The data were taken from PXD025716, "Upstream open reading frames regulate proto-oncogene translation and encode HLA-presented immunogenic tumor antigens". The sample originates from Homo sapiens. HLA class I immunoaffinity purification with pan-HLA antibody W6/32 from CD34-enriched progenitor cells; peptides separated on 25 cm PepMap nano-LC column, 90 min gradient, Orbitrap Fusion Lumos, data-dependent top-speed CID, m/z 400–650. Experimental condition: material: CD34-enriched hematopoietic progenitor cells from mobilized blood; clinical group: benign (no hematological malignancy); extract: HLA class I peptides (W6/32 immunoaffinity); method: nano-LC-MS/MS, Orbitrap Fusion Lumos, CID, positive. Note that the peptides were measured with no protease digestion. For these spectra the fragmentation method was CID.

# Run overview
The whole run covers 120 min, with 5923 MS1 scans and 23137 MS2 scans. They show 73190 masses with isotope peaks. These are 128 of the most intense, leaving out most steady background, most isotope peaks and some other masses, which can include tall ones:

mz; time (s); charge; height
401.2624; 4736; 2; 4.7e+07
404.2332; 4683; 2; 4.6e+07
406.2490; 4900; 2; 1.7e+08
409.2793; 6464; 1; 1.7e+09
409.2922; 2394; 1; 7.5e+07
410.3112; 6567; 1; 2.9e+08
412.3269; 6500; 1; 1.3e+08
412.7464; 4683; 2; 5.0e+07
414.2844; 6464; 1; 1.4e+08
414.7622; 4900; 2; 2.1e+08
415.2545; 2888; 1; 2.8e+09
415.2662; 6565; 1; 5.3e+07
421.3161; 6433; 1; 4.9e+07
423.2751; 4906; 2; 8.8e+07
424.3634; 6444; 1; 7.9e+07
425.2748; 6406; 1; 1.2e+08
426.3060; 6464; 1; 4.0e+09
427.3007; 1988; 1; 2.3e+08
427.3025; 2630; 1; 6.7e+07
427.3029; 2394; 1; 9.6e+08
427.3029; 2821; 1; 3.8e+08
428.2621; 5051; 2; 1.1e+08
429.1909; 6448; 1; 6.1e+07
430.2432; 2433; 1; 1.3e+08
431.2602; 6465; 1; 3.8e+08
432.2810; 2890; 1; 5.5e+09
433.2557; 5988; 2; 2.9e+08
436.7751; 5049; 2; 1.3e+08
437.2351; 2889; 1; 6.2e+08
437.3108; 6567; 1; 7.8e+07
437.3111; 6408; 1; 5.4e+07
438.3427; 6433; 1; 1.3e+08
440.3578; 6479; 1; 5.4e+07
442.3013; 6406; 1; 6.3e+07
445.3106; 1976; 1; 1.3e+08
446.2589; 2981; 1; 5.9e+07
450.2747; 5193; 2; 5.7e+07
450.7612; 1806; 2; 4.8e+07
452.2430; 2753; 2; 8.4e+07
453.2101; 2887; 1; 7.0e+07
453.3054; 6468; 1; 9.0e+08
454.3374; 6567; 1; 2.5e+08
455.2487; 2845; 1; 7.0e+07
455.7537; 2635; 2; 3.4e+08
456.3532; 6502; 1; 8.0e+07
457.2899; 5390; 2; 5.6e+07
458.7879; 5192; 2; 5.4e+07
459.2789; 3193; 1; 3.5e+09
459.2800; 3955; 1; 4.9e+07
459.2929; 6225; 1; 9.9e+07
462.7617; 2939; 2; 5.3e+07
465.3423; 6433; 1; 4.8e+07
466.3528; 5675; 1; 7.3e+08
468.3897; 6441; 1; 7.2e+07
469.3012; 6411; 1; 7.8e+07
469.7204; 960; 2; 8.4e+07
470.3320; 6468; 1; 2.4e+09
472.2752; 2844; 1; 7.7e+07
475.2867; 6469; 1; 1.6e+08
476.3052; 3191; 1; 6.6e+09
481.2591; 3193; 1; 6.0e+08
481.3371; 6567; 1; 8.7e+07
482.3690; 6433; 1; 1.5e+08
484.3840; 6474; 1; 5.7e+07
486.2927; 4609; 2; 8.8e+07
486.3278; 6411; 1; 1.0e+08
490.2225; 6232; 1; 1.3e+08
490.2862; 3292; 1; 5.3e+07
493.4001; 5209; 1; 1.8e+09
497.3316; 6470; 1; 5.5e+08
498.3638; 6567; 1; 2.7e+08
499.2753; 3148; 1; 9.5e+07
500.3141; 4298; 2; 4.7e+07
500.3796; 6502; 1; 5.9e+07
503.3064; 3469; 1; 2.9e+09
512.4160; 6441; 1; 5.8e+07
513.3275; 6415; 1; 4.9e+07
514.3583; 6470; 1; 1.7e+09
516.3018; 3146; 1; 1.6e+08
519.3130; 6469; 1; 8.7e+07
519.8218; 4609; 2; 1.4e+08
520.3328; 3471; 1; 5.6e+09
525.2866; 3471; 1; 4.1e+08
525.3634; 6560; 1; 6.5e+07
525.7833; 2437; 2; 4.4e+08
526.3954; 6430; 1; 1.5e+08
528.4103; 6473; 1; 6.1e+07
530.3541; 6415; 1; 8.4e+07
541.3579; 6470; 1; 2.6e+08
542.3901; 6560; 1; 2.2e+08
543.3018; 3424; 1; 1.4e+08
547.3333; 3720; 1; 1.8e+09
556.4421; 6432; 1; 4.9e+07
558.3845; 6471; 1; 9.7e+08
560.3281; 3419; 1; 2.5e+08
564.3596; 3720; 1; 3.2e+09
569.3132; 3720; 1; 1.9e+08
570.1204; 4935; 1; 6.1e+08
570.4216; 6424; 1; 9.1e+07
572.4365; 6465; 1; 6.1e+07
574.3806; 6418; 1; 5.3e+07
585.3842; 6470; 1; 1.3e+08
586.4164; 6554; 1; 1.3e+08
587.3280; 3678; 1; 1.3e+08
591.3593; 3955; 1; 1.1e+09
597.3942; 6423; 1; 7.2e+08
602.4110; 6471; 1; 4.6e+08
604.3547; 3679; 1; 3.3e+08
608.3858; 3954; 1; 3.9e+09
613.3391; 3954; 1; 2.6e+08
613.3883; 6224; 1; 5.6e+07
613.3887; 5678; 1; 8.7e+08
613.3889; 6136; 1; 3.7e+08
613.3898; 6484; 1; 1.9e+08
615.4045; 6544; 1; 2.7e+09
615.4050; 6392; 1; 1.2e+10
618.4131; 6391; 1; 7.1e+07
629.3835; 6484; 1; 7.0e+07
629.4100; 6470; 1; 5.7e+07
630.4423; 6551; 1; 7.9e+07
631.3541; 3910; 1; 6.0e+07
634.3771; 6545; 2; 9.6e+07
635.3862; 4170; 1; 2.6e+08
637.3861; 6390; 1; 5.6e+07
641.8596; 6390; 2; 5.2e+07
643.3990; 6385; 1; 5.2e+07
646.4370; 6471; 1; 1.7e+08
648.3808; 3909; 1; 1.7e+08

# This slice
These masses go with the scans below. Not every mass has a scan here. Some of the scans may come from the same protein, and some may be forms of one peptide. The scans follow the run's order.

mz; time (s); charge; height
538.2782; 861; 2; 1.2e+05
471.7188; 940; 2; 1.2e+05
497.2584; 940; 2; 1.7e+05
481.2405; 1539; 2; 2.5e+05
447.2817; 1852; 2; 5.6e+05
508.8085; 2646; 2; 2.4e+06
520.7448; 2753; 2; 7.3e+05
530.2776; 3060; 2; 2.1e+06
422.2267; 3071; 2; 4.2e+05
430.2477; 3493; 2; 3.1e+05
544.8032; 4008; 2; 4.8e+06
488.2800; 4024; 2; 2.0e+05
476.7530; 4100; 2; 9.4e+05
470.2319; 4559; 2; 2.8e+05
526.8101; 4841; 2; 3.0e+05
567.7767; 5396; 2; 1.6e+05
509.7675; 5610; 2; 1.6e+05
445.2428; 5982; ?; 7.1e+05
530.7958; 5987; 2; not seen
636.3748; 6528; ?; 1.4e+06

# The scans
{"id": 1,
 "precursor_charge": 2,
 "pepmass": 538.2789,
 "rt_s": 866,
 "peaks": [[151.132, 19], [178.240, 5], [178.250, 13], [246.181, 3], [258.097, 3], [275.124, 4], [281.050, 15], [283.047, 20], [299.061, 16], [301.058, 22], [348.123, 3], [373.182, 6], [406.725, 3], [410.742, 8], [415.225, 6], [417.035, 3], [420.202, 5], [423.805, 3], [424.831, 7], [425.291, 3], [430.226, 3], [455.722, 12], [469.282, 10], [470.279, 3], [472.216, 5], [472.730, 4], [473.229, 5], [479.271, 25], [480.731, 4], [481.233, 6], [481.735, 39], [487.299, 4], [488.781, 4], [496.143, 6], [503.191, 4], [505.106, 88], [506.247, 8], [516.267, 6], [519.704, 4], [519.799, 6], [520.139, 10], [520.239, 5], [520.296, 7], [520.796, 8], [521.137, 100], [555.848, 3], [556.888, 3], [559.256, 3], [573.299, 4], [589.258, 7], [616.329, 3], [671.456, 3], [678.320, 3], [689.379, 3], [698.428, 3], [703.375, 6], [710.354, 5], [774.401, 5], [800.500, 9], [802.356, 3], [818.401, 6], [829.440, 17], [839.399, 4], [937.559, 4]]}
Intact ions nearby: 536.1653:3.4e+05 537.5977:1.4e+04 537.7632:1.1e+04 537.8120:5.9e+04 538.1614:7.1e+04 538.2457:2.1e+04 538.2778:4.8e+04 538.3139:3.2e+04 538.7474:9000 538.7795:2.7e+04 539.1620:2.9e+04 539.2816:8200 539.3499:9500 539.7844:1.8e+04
Matched peaks: 373.182 [b3], 472.730 [b8^2], 473.229 [b8^2 M+1], 487.299 [y4], 589.258 [b5], 703.375 [y6], 818.401 [y7]
Top hit: TRDSEAQRL [strong, 90%]
Protein: Stomatin (STOM, P27105)

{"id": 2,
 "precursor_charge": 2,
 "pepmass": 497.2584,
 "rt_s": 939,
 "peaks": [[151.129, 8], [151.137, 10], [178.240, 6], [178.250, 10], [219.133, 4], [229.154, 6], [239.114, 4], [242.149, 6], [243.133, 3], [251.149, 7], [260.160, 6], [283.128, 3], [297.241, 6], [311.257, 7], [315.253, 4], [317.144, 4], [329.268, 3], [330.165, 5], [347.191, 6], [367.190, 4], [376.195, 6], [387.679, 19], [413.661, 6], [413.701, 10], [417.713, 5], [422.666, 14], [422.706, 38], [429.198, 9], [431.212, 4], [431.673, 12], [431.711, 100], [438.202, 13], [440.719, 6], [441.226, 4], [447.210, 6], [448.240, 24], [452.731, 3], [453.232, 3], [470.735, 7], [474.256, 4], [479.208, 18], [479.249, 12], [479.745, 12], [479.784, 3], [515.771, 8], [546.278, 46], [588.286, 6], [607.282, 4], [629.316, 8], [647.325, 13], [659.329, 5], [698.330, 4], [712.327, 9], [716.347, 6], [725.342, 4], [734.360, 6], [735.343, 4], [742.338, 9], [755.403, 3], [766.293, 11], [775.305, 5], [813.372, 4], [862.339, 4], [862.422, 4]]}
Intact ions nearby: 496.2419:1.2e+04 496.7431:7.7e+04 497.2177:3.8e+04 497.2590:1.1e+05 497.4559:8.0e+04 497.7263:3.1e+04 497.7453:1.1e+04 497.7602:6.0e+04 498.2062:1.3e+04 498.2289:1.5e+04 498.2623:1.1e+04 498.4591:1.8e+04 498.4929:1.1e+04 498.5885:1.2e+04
Matched peaks: 239.114 [b2], 242.149 [y2-18], 243.133 [y2-17], 260.160 [y2], 317.144 [internal TSQ], 330.165 [y3-17], 347.191 [y3], 422.706 [b8-18^2], 429.198 [b4-18], 431.212 [y4-17], 431.711 [b8^2], 447.210 [b4], 448.240 [y4], 546.278 [b5], 629.316 [b6-18], 647.325 [b6], 716.347 [b7-18], 734.360 [b7], 755.403 [y7], 862.422 [b8]
Top hit: THHAVTSQL [very strong, 99%]
Protein: E3 ubiquitin-protein ligase HECTD1 (HECTD1, Q9ULT8)

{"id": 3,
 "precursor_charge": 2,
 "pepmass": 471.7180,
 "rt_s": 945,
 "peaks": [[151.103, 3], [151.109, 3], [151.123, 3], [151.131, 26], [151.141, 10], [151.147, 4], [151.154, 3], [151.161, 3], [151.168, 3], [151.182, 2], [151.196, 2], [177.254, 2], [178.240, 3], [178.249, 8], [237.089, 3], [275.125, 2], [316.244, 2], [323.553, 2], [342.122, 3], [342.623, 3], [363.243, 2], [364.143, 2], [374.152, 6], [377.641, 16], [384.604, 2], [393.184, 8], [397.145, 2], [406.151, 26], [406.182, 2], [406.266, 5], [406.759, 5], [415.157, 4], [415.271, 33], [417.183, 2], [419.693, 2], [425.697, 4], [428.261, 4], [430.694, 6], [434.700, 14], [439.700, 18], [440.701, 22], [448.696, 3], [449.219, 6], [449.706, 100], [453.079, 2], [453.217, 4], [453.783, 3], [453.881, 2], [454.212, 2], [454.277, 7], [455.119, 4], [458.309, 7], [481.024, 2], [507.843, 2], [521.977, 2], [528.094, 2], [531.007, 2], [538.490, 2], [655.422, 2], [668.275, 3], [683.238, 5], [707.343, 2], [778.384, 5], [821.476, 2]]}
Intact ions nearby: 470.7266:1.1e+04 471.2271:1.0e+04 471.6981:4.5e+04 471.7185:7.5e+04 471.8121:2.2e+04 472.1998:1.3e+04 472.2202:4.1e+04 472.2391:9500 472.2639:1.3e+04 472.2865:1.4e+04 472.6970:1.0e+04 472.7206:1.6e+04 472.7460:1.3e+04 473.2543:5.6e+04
Matched peaks: nothing assigned
Top hit: none found

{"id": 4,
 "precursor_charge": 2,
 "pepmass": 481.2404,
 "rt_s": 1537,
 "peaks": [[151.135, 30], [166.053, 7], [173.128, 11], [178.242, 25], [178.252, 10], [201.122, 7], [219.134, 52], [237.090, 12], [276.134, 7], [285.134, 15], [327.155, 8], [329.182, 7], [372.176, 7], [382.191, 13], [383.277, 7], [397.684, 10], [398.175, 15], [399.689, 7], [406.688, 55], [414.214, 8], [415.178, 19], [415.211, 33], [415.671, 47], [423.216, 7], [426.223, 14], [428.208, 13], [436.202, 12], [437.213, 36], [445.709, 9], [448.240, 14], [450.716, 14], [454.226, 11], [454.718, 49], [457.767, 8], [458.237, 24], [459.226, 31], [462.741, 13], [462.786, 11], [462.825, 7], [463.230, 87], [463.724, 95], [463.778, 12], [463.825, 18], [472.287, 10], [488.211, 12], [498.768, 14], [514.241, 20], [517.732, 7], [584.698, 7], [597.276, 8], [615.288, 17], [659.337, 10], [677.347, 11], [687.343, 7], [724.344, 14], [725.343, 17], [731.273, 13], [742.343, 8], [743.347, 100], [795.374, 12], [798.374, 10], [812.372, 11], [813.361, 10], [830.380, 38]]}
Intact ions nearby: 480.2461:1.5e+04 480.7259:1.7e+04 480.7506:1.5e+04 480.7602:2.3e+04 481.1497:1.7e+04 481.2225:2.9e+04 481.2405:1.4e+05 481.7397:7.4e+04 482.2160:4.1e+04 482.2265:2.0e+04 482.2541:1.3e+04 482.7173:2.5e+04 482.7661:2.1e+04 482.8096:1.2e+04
Matched peaks: 201.122 [y2-18], 219.134 [y2], 285.134 [b2], 329.182 [y3-18], 372.176 [b6^2], 406.688 [b7-18^2], 448.240 [y4], 514.241 [b4], 597.276 [b5-18], 615.288 [b5], 659.337 [y6-18], 677.347 [y6], 725.343 [b6-18], 743.347 [b6], 812.372 [b7-18], 813.361 [b7-17], 830.380 [b7]
Top hit: FHTQTQSL [very strong, 99%]
Protein: RNA/RNP complex-1-interacting phosphatase (DUSP11, O75319)

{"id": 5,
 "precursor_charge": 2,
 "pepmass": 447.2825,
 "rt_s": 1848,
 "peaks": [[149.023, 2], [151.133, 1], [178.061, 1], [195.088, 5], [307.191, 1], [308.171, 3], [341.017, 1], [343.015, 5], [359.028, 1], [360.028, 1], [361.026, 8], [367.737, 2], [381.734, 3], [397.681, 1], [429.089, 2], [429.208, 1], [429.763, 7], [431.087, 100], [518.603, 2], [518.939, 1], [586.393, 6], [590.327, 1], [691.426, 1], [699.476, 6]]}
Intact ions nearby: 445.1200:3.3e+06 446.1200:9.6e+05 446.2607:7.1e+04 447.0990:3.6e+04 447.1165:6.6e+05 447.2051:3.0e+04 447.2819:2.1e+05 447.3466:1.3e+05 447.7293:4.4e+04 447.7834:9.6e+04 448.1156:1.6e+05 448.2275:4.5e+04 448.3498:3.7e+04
Matched peaks: 195.088 [b2], 308.171 [b3], 381.734 [b8^2], 586.393 [y6], 691.426 [b7], 699.476 [y7]
Top hit: GHIAKALAL [strong, 90%]
Protein: Inosine-5'-monophosphate dehydrogenase 2 (IMPDH2, P12268)

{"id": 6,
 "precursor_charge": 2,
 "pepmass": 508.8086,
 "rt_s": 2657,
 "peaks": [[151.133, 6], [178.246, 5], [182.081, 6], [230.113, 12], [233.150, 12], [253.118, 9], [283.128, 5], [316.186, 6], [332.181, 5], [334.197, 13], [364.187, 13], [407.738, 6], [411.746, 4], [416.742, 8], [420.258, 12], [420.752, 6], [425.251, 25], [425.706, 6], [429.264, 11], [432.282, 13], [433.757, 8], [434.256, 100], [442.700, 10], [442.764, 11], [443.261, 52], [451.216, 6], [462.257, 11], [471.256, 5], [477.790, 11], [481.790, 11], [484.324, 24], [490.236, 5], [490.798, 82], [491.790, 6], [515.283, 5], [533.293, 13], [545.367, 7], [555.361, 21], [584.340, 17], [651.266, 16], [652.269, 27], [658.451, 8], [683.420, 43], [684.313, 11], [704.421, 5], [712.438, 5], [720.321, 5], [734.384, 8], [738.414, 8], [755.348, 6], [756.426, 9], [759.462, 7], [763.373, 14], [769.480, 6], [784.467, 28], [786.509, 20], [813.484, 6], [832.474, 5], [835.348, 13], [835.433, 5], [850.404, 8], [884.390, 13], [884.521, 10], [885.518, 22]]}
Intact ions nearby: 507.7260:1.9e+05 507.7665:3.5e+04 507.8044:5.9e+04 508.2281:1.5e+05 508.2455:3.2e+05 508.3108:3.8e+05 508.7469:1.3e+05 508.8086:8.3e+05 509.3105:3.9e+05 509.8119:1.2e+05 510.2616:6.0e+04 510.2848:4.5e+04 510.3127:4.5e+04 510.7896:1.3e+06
Matched peaks: 233.150 [y2], 316.186 [y3-18], 334.197 [y3], 434.256 [b8-18^2], 443.261 [b8^2], 462.257 [y4], 484.324 [b4], 515.283 [y5-18], 533.293 [y5], 555.361 [b5], 683.420 [b6], 759.462 [y7], 784.467 [b7], 885.518 [b8]
Top hit: TRLLAQTTL [very strong, 99%]
Protein: Stomatin (STOM, P27105)
Probably co-isolated: EHFNGVAEL [z=2] - 332.181 [y3], 684.313 [b6], 755.348 [b7], 884.390 [b8]

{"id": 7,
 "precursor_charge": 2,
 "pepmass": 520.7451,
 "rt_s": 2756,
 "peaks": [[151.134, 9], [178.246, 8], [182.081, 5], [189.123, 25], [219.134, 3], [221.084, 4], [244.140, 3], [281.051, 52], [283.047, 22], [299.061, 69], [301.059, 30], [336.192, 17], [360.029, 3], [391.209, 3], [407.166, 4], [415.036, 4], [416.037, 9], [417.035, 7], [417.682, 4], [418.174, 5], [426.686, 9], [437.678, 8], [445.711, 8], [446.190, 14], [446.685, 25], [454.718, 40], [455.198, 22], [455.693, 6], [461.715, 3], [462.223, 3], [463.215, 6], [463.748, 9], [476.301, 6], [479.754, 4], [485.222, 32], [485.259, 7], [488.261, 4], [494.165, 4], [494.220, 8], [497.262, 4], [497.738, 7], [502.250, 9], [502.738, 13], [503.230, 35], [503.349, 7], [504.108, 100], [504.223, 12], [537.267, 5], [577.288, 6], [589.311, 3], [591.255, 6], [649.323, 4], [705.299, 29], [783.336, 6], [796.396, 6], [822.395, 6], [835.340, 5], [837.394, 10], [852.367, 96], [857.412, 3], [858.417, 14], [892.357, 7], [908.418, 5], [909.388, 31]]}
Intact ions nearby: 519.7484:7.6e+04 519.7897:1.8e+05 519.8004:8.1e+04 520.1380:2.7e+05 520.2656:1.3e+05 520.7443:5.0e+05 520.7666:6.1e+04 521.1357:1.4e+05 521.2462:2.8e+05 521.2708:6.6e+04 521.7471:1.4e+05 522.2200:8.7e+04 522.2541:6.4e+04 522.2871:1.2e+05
Matched peaks: 189.123 [y2], 336.192 [y3], 417.682 [b7-18^2], 418.174 [b7-17^2], 426.686 [b7^2], 446.190 [b8-18^2], 446.685 [b8-17^2], 455.198 [b8^2], 504.223 [b4], 537.267 [y5], 591.255 [b5], 705.299 [b6], 783.336 [y7], 835.340 [b7-17], 852.367 [b7], 892.357 [b8-17], 909.388 [b8]
Top hit: TRMDSNFGL [very strong, 99%]
Protein: Histone-lysine N-methyltransferase SUV39H1 (SUV39H1, O43463)
Probably co-isolated: SRFPTTM[+15.9949]AL [z=2] - 244.140 [b2], 391.209 [b3], 488.261 [b4], 589.311 [b5], 649.323 [y6], 796.396 [y7], 837.394 [b7]

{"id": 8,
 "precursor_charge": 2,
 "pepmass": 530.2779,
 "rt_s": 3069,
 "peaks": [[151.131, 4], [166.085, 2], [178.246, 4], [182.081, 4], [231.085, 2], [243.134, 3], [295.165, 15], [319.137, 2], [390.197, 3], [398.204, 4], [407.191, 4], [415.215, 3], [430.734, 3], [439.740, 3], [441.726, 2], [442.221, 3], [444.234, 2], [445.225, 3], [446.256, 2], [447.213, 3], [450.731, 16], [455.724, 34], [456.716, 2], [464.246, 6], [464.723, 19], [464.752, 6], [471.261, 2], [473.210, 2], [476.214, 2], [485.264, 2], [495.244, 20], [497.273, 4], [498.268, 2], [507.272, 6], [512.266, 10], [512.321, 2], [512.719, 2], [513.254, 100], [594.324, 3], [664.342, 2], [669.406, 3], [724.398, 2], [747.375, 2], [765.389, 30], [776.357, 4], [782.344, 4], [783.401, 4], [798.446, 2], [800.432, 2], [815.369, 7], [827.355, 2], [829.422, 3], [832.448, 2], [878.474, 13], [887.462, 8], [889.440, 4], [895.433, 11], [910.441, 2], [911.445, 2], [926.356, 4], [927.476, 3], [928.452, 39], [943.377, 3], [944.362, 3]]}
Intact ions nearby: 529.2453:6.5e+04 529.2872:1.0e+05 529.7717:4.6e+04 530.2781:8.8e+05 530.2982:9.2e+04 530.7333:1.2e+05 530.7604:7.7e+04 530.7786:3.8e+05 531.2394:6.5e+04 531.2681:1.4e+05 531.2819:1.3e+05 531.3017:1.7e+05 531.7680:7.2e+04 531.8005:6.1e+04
Matched peaks: 243.134 [y2-18], 398.204 [y3], 444.234 [y7^2], 455.724 [b8-18^2], 464.723 [b8^2], 497.273 [y4], 724.398 [y6], 887.462 [y7], 910.441 [b8-18], 911.445 [b8-18 M+1], 928.452 [b8]
Top hit: TAYNLVHEL [strong, 90%]
Protein: Trafficking protein particle complex subunit 11 (TRAPPC11, Q7Z392)
Probably co-isolated: GLIDHQTYL [z=2] - 295.165 [y2], 664.342 [b6], 765.389 [b7], 776.357 [y6], 889.440 [y7]

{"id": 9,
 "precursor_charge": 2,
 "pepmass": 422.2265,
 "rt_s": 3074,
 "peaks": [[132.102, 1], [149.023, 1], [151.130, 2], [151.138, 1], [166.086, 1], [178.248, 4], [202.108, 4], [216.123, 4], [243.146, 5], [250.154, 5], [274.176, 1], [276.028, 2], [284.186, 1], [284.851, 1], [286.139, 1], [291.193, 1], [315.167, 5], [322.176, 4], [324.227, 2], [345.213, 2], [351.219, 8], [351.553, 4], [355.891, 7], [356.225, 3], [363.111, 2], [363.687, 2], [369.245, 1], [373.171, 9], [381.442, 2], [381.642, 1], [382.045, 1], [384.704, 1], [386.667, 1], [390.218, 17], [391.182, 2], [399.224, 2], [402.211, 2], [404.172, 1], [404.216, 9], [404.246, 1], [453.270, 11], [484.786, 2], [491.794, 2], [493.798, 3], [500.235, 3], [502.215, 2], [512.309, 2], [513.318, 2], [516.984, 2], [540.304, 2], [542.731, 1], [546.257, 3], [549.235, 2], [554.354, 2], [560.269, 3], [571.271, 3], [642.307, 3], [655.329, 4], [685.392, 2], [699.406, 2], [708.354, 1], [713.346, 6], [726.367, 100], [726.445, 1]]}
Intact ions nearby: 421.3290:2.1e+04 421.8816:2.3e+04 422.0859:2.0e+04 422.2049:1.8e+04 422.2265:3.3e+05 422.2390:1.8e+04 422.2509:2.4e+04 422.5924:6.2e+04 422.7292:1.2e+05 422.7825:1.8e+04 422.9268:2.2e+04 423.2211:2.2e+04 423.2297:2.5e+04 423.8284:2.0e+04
Matched peaks: 286.139 [y3-18], 324.227 [b3], 373.171 [y4-18], 391.182 [y4], 453.270 [b4], 502.215 [y5-18], 512.309 [a5], 540.304 [b5], 655.329 [b6], 708.354 [b7-18], 726.367 [b7]
Top hit: LPLESDAV [very strong, 99%]
Protein: Heterogeneous nuclear ribonucleoprotein K (HNRNPK, P61978)

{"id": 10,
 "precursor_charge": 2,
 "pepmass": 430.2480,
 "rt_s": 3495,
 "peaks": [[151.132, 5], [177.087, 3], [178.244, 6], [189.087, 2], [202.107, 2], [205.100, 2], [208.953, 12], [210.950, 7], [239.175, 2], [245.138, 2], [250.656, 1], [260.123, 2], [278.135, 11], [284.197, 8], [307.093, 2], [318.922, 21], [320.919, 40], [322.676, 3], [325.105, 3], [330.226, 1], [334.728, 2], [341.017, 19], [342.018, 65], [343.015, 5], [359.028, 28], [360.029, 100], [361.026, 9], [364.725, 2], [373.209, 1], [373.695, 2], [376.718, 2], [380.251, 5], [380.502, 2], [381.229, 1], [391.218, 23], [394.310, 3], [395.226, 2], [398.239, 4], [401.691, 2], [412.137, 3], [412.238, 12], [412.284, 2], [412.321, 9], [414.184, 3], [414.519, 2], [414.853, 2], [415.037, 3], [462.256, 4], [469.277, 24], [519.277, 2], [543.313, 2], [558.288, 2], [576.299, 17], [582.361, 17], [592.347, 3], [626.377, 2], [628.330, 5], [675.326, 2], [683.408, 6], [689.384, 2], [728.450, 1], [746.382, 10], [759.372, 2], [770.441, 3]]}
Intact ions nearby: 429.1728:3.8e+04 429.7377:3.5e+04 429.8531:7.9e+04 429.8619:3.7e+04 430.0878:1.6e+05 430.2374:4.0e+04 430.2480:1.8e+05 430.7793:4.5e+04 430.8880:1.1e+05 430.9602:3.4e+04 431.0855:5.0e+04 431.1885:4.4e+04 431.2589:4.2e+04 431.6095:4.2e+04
Matched peaks: 177.087 [y2], 260.123 [y3-18], 278.135 [y3], 284.197 [b3], 373.209 [y4-18], 391.218 [y4], 398.239 [b5], 462.256 [y5], 469.277 [b6], 519.277 [y6], 558.288 [y7-18], 576.299 [y7], 582.361 [b7], 683.408 [b8], 689.384 [y8], 770.441 [b9]
Top hit: GLIGGALTSA [very strong, 99%]
Protein: Up-regulator of cell proliferation (URGCP, Q8TCY9)

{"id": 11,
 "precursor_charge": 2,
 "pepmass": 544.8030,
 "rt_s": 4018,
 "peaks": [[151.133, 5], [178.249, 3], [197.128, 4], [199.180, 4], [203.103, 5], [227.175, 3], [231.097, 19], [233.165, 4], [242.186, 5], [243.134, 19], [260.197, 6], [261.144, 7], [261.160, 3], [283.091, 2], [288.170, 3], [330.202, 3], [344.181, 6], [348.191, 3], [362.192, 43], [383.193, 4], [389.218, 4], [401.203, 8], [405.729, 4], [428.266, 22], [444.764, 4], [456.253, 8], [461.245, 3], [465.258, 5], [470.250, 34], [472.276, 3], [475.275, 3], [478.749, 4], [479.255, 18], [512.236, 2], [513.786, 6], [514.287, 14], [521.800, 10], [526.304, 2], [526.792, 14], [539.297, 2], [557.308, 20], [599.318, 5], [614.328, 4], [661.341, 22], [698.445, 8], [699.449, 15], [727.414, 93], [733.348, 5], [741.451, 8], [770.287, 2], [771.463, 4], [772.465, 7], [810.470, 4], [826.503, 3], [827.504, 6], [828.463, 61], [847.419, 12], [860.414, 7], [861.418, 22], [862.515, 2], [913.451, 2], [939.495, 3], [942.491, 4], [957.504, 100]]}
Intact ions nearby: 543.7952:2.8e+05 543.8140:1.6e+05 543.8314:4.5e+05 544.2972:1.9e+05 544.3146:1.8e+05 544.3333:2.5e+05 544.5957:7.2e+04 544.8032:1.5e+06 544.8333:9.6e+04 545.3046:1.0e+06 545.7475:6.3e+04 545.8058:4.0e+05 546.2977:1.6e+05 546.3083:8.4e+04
Matched peaks: 203.103 [internal TE-28], 231.097 [internal TE], 242.186 [b2], 243.134 [y2-18], 261.144 [y2], 344.181 [y3-18], 362.192 [y3], 401.203 [internal EGLT], 405.729 [b7-18^2], 428.266 [b3], 470.250 [b8-18^2], 475.275 [y4], 479.255 [b8^2], 514.287 [y5-18], 539.297 [b4-18], 557.308 [b4], 614.328 [b5], 661.341 [y6], 727.414 [b6], 828.463 [b7], 847.419 [y7], 939.495 [b8-18], 942.491 [y8-18], 957.504 [b8]
Top hit: KLWEGLTEL [very strong, 99%]
Protein: RAS guanyl-releasing protein 2 (RASGRP2, Q7LDG7)

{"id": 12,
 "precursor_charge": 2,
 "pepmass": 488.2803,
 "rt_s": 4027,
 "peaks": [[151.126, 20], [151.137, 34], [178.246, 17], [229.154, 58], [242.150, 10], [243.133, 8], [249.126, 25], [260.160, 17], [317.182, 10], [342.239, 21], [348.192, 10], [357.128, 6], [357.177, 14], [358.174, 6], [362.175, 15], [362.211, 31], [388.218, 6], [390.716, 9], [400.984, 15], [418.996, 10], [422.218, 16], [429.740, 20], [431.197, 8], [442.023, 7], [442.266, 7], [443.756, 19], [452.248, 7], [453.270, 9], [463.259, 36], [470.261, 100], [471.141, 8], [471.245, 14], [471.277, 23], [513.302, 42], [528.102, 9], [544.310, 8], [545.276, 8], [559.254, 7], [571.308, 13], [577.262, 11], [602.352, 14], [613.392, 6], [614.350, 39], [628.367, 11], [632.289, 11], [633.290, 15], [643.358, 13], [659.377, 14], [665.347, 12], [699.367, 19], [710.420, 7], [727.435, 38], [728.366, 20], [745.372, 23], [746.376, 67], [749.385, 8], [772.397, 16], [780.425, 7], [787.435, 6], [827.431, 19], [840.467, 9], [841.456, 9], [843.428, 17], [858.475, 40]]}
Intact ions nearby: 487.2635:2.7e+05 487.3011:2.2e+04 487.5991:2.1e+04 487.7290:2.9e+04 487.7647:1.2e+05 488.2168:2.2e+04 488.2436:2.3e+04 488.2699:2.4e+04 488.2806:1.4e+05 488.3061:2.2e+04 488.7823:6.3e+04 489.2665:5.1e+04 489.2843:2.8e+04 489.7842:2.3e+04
Matched peaks: 249.126 [y2], 362.211 [y3], 442.266 [b4], 463.259 [y4], 513.302 [b5], 614.350 [b6], 727.435 [b7], 749.385 [y7], 840.467 [b8-18], 841.456 [b8-17], 858.475 [b8]
Top hit: ILTNATIMV [very strong, 99%]
Protein: U4/U6 small nuclear ribonucleoprotein Prp31 (PRPF31, Q8WWY3)

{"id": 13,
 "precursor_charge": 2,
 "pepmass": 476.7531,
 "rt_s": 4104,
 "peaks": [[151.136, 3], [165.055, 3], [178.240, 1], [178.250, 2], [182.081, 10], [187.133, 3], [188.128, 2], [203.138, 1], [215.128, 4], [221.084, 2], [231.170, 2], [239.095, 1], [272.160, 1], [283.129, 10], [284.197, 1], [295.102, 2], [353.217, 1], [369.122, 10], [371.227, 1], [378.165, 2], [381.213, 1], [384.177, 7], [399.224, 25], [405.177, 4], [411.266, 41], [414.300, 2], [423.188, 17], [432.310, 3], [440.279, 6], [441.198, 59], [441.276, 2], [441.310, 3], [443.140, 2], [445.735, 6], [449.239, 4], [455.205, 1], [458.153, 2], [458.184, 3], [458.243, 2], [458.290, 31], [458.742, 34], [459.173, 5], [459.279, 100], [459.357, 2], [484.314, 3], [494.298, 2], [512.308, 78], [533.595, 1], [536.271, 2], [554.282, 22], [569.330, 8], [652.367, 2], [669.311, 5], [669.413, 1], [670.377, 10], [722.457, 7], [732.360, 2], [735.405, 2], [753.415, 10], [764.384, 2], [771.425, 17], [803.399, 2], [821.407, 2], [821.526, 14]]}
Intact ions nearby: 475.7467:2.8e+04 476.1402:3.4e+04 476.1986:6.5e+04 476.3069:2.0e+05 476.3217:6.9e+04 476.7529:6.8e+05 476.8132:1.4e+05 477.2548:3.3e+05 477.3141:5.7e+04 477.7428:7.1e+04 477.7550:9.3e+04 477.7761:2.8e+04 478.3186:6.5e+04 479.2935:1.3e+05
Matched peaks: 182.081 [y1], 272.160 [internal LGT], 283.129 [y2], 284.197 [b3], 371.227 [a4], 381.213 [b4-18], 384.177 [y3], 399.224 [b4], 423.188 [y4-18], 441.198 [y4], 484.314 [a5], 494.298 [b5-18], 512.308 [b5], 536.271 [y5-18], 554.282 [y5], 569.330 [b6], 652.367 [b7-18], 669.311 [y6], 670.377 [b7], 753.415 [b8-18], 764.384 [y7-18], 771.425 [b8], 821.407 [y8-18]
Top hit: IGIDLGTTY [very strong, 99%]
Protein: Heat shock-related 70 kDa protein 2 (HSPA2, P54652) (or a close relative)

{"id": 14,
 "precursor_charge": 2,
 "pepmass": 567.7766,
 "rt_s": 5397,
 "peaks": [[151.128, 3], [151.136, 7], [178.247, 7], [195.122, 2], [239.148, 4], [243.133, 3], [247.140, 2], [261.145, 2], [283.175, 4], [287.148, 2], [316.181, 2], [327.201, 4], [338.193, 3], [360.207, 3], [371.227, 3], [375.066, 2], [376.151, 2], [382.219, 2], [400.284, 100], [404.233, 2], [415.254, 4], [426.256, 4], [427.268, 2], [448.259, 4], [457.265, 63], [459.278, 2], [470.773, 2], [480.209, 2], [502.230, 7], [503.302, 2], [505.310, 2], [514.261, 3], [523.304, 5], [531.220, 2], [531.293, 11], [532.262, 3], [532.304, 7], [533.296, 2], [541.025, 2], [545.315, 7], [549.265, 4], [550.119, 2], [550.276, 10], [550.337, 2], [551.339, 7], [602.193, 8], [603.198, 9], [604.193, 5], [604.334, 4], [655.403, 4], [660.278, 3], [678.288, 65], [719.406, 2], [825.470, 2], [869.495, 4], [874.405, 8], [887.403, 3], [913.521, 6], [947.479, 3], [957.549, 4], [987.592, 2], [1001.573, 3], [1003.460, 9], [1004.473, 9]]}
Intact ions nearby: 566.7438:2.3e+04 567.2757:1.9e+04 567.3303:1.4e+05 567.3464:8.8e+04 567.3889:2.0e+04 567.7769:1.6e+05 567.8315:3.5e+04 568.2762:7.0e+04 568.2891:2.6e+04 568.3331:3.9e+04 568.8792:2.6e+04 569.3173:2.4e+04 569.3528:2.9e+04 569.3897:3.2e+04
Matched peaks: 243.133 [y2-18], 261.145 [y2], 457.265 [y4], 531.220 [b4], 604.334 [y5], 660.278 [b5-18], 678.288 [b5], 874.405 [b7], 1003.460 [b8]
Top hit: TQWDFPVEL [very strong, 99%]
Protein: Trafficking protein particle complex subunit 11 (TRAPPC11, Q7Z392)

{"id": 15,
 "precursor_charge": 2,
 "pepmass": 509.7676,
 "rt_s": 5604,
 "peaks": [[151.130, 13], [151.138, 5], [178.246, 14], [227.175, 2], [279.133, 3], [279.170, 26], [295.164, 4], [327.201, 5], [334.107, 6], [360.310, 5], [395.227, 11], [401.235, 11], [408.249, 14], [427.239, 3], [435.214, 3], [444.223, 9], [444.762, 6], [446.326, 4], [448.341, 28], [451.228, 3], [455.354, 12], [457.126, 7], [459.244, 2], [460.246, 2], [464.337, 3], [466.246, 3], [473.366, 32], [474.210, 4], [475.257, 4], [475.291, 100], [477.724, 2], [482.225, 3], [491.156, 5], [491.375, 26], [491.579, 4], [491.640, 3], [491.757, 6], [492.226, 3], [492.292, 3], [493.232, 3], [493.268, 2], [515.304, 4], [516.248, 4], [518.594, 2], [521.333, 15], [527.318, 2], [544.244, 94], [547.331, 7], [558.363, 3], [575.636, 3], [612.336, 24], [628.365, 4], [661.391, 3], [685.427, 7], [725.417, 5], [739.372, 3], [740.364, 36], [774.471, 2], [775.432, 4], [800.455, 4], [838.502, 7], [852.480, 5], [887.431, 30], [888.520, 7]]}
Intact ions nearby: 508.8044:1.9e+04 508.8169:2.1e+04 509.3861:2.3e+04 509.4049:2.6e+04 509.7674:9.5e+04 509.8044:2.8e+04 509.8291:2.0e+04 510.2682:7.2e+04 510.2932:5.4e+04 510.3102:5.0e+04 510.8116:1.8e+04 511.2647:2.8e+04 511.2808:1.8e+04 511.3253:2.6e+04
Matched peaks: 279.170 [y2], 334.107 [b3], 475.291 [y4], 516.248 [a5], 544.244 [b5], 685.427 [y6], 740.364 [b7], 800.455 [y7], 887.431 [b8]
Top hit: SMDPLPVFL [very strong, 99%]
Protein: Pogo transposable element with ZNF domain (POGZ, Q7Z3K3)
Probably co-isolated: DAQALLLLY [z=2] - 295.164 [y2], 408.249 [y3], 521.333 [y4], 612.336 [b6], 725.417 [b7], 838.502 [b8]

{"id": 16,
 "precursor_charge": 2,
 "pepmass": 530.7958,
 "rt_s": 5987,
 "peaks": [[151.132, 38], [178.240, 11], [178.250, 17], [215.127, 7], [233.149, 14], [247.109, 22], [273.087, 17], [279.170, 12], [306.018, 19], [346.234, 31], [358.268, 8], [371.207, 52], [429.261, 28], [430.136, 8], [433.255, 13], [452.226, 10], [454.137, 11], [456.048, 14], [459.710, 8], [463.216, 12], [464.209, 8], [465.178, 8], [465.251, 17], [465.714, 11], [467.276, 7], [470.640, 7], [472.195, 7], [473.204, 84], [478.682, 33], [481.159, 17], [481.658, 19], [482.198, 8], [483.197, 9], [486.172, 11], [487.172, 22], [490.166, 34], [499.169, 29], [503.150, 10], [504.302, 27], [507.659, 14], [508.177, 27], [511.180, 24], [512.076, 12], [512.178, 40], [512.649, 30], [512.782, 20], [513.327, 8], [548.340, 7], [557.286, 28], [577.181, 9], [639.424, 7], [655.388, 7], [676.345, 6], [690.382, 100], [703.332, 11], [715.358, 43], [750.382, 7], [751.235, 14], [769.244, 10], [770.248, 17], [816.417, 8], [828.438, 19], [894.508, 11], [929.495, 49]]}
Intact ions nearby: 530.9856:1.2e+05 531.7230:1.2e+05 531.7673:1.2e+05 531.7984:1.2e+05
Matched peaks: 233.149 [y2], 346.234 [y3], 371.207 [b3], 504.302 [y5], 557.286 [b4], 690.382 [y6], 715.358 [b6], 828.438 [b7], 929.495 [b8]
Top hit: ALWWGTITL [very strong, 99%]
Protein: Potassium voltage-gated channel subfamily KQT member 5 (KCNQ5, Q9NR82)

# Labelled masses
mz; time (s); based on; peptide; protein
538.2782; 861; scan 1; TRDSEAQRL; STOM
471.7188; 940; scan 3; no label; -
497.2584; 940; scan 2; THHAVTSQL; HECTD1
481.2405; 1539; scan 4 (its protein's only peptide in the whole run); FHTQTQSL; DUSP11 (rests on one peptide)
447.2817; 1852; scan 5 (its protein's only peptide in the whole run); GHIAKALAL; IMPDH2 (rests on one peptide)
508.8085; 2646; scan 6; TRLLAQTTL; STOM
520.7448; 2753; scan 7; TRMDSNFGL; SUV39H1
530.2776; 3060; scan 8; TAYNLVHEL; TRAPPC11
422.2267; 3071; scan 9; LPLESDAV; HNRNPK
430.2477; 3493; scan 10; GLIGGALTSA; URGCP
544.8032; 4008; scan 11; KLWEGLTEL; RASGRP2
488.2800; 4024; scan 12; ILTNATIMV; PRPF31
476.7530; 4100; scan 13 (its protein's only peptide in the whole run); IGIDLGTTY; HSPA2 (or a close relative) (rests on one peptide)
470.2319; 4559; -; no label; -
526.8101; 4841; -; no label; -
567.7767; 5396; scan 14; TQWDFPVEL; TRAPPC11
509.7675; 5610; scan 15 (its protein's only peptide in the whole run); SMDPLPVFL; POGZ (rests on one peptide)
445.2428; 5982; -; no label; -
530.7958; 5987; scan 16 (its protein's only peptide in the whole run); ALWWGTITL; KCNQ5 (rests on one peptide)
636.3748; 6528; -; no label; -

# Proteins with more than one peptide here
- Scans 1 and 6: 2 peptides of Stomatin (STOM, P27105). These scans cover residues 7-15 and 143-151 of its 288 residues.
- Scans 8 and 14: 2 peptides of Trafficking protein particle complex subunit 11 (TRAPPC11, Q7Z392). These scans cover residues 4-12 and 249-257 of its 1133 residues.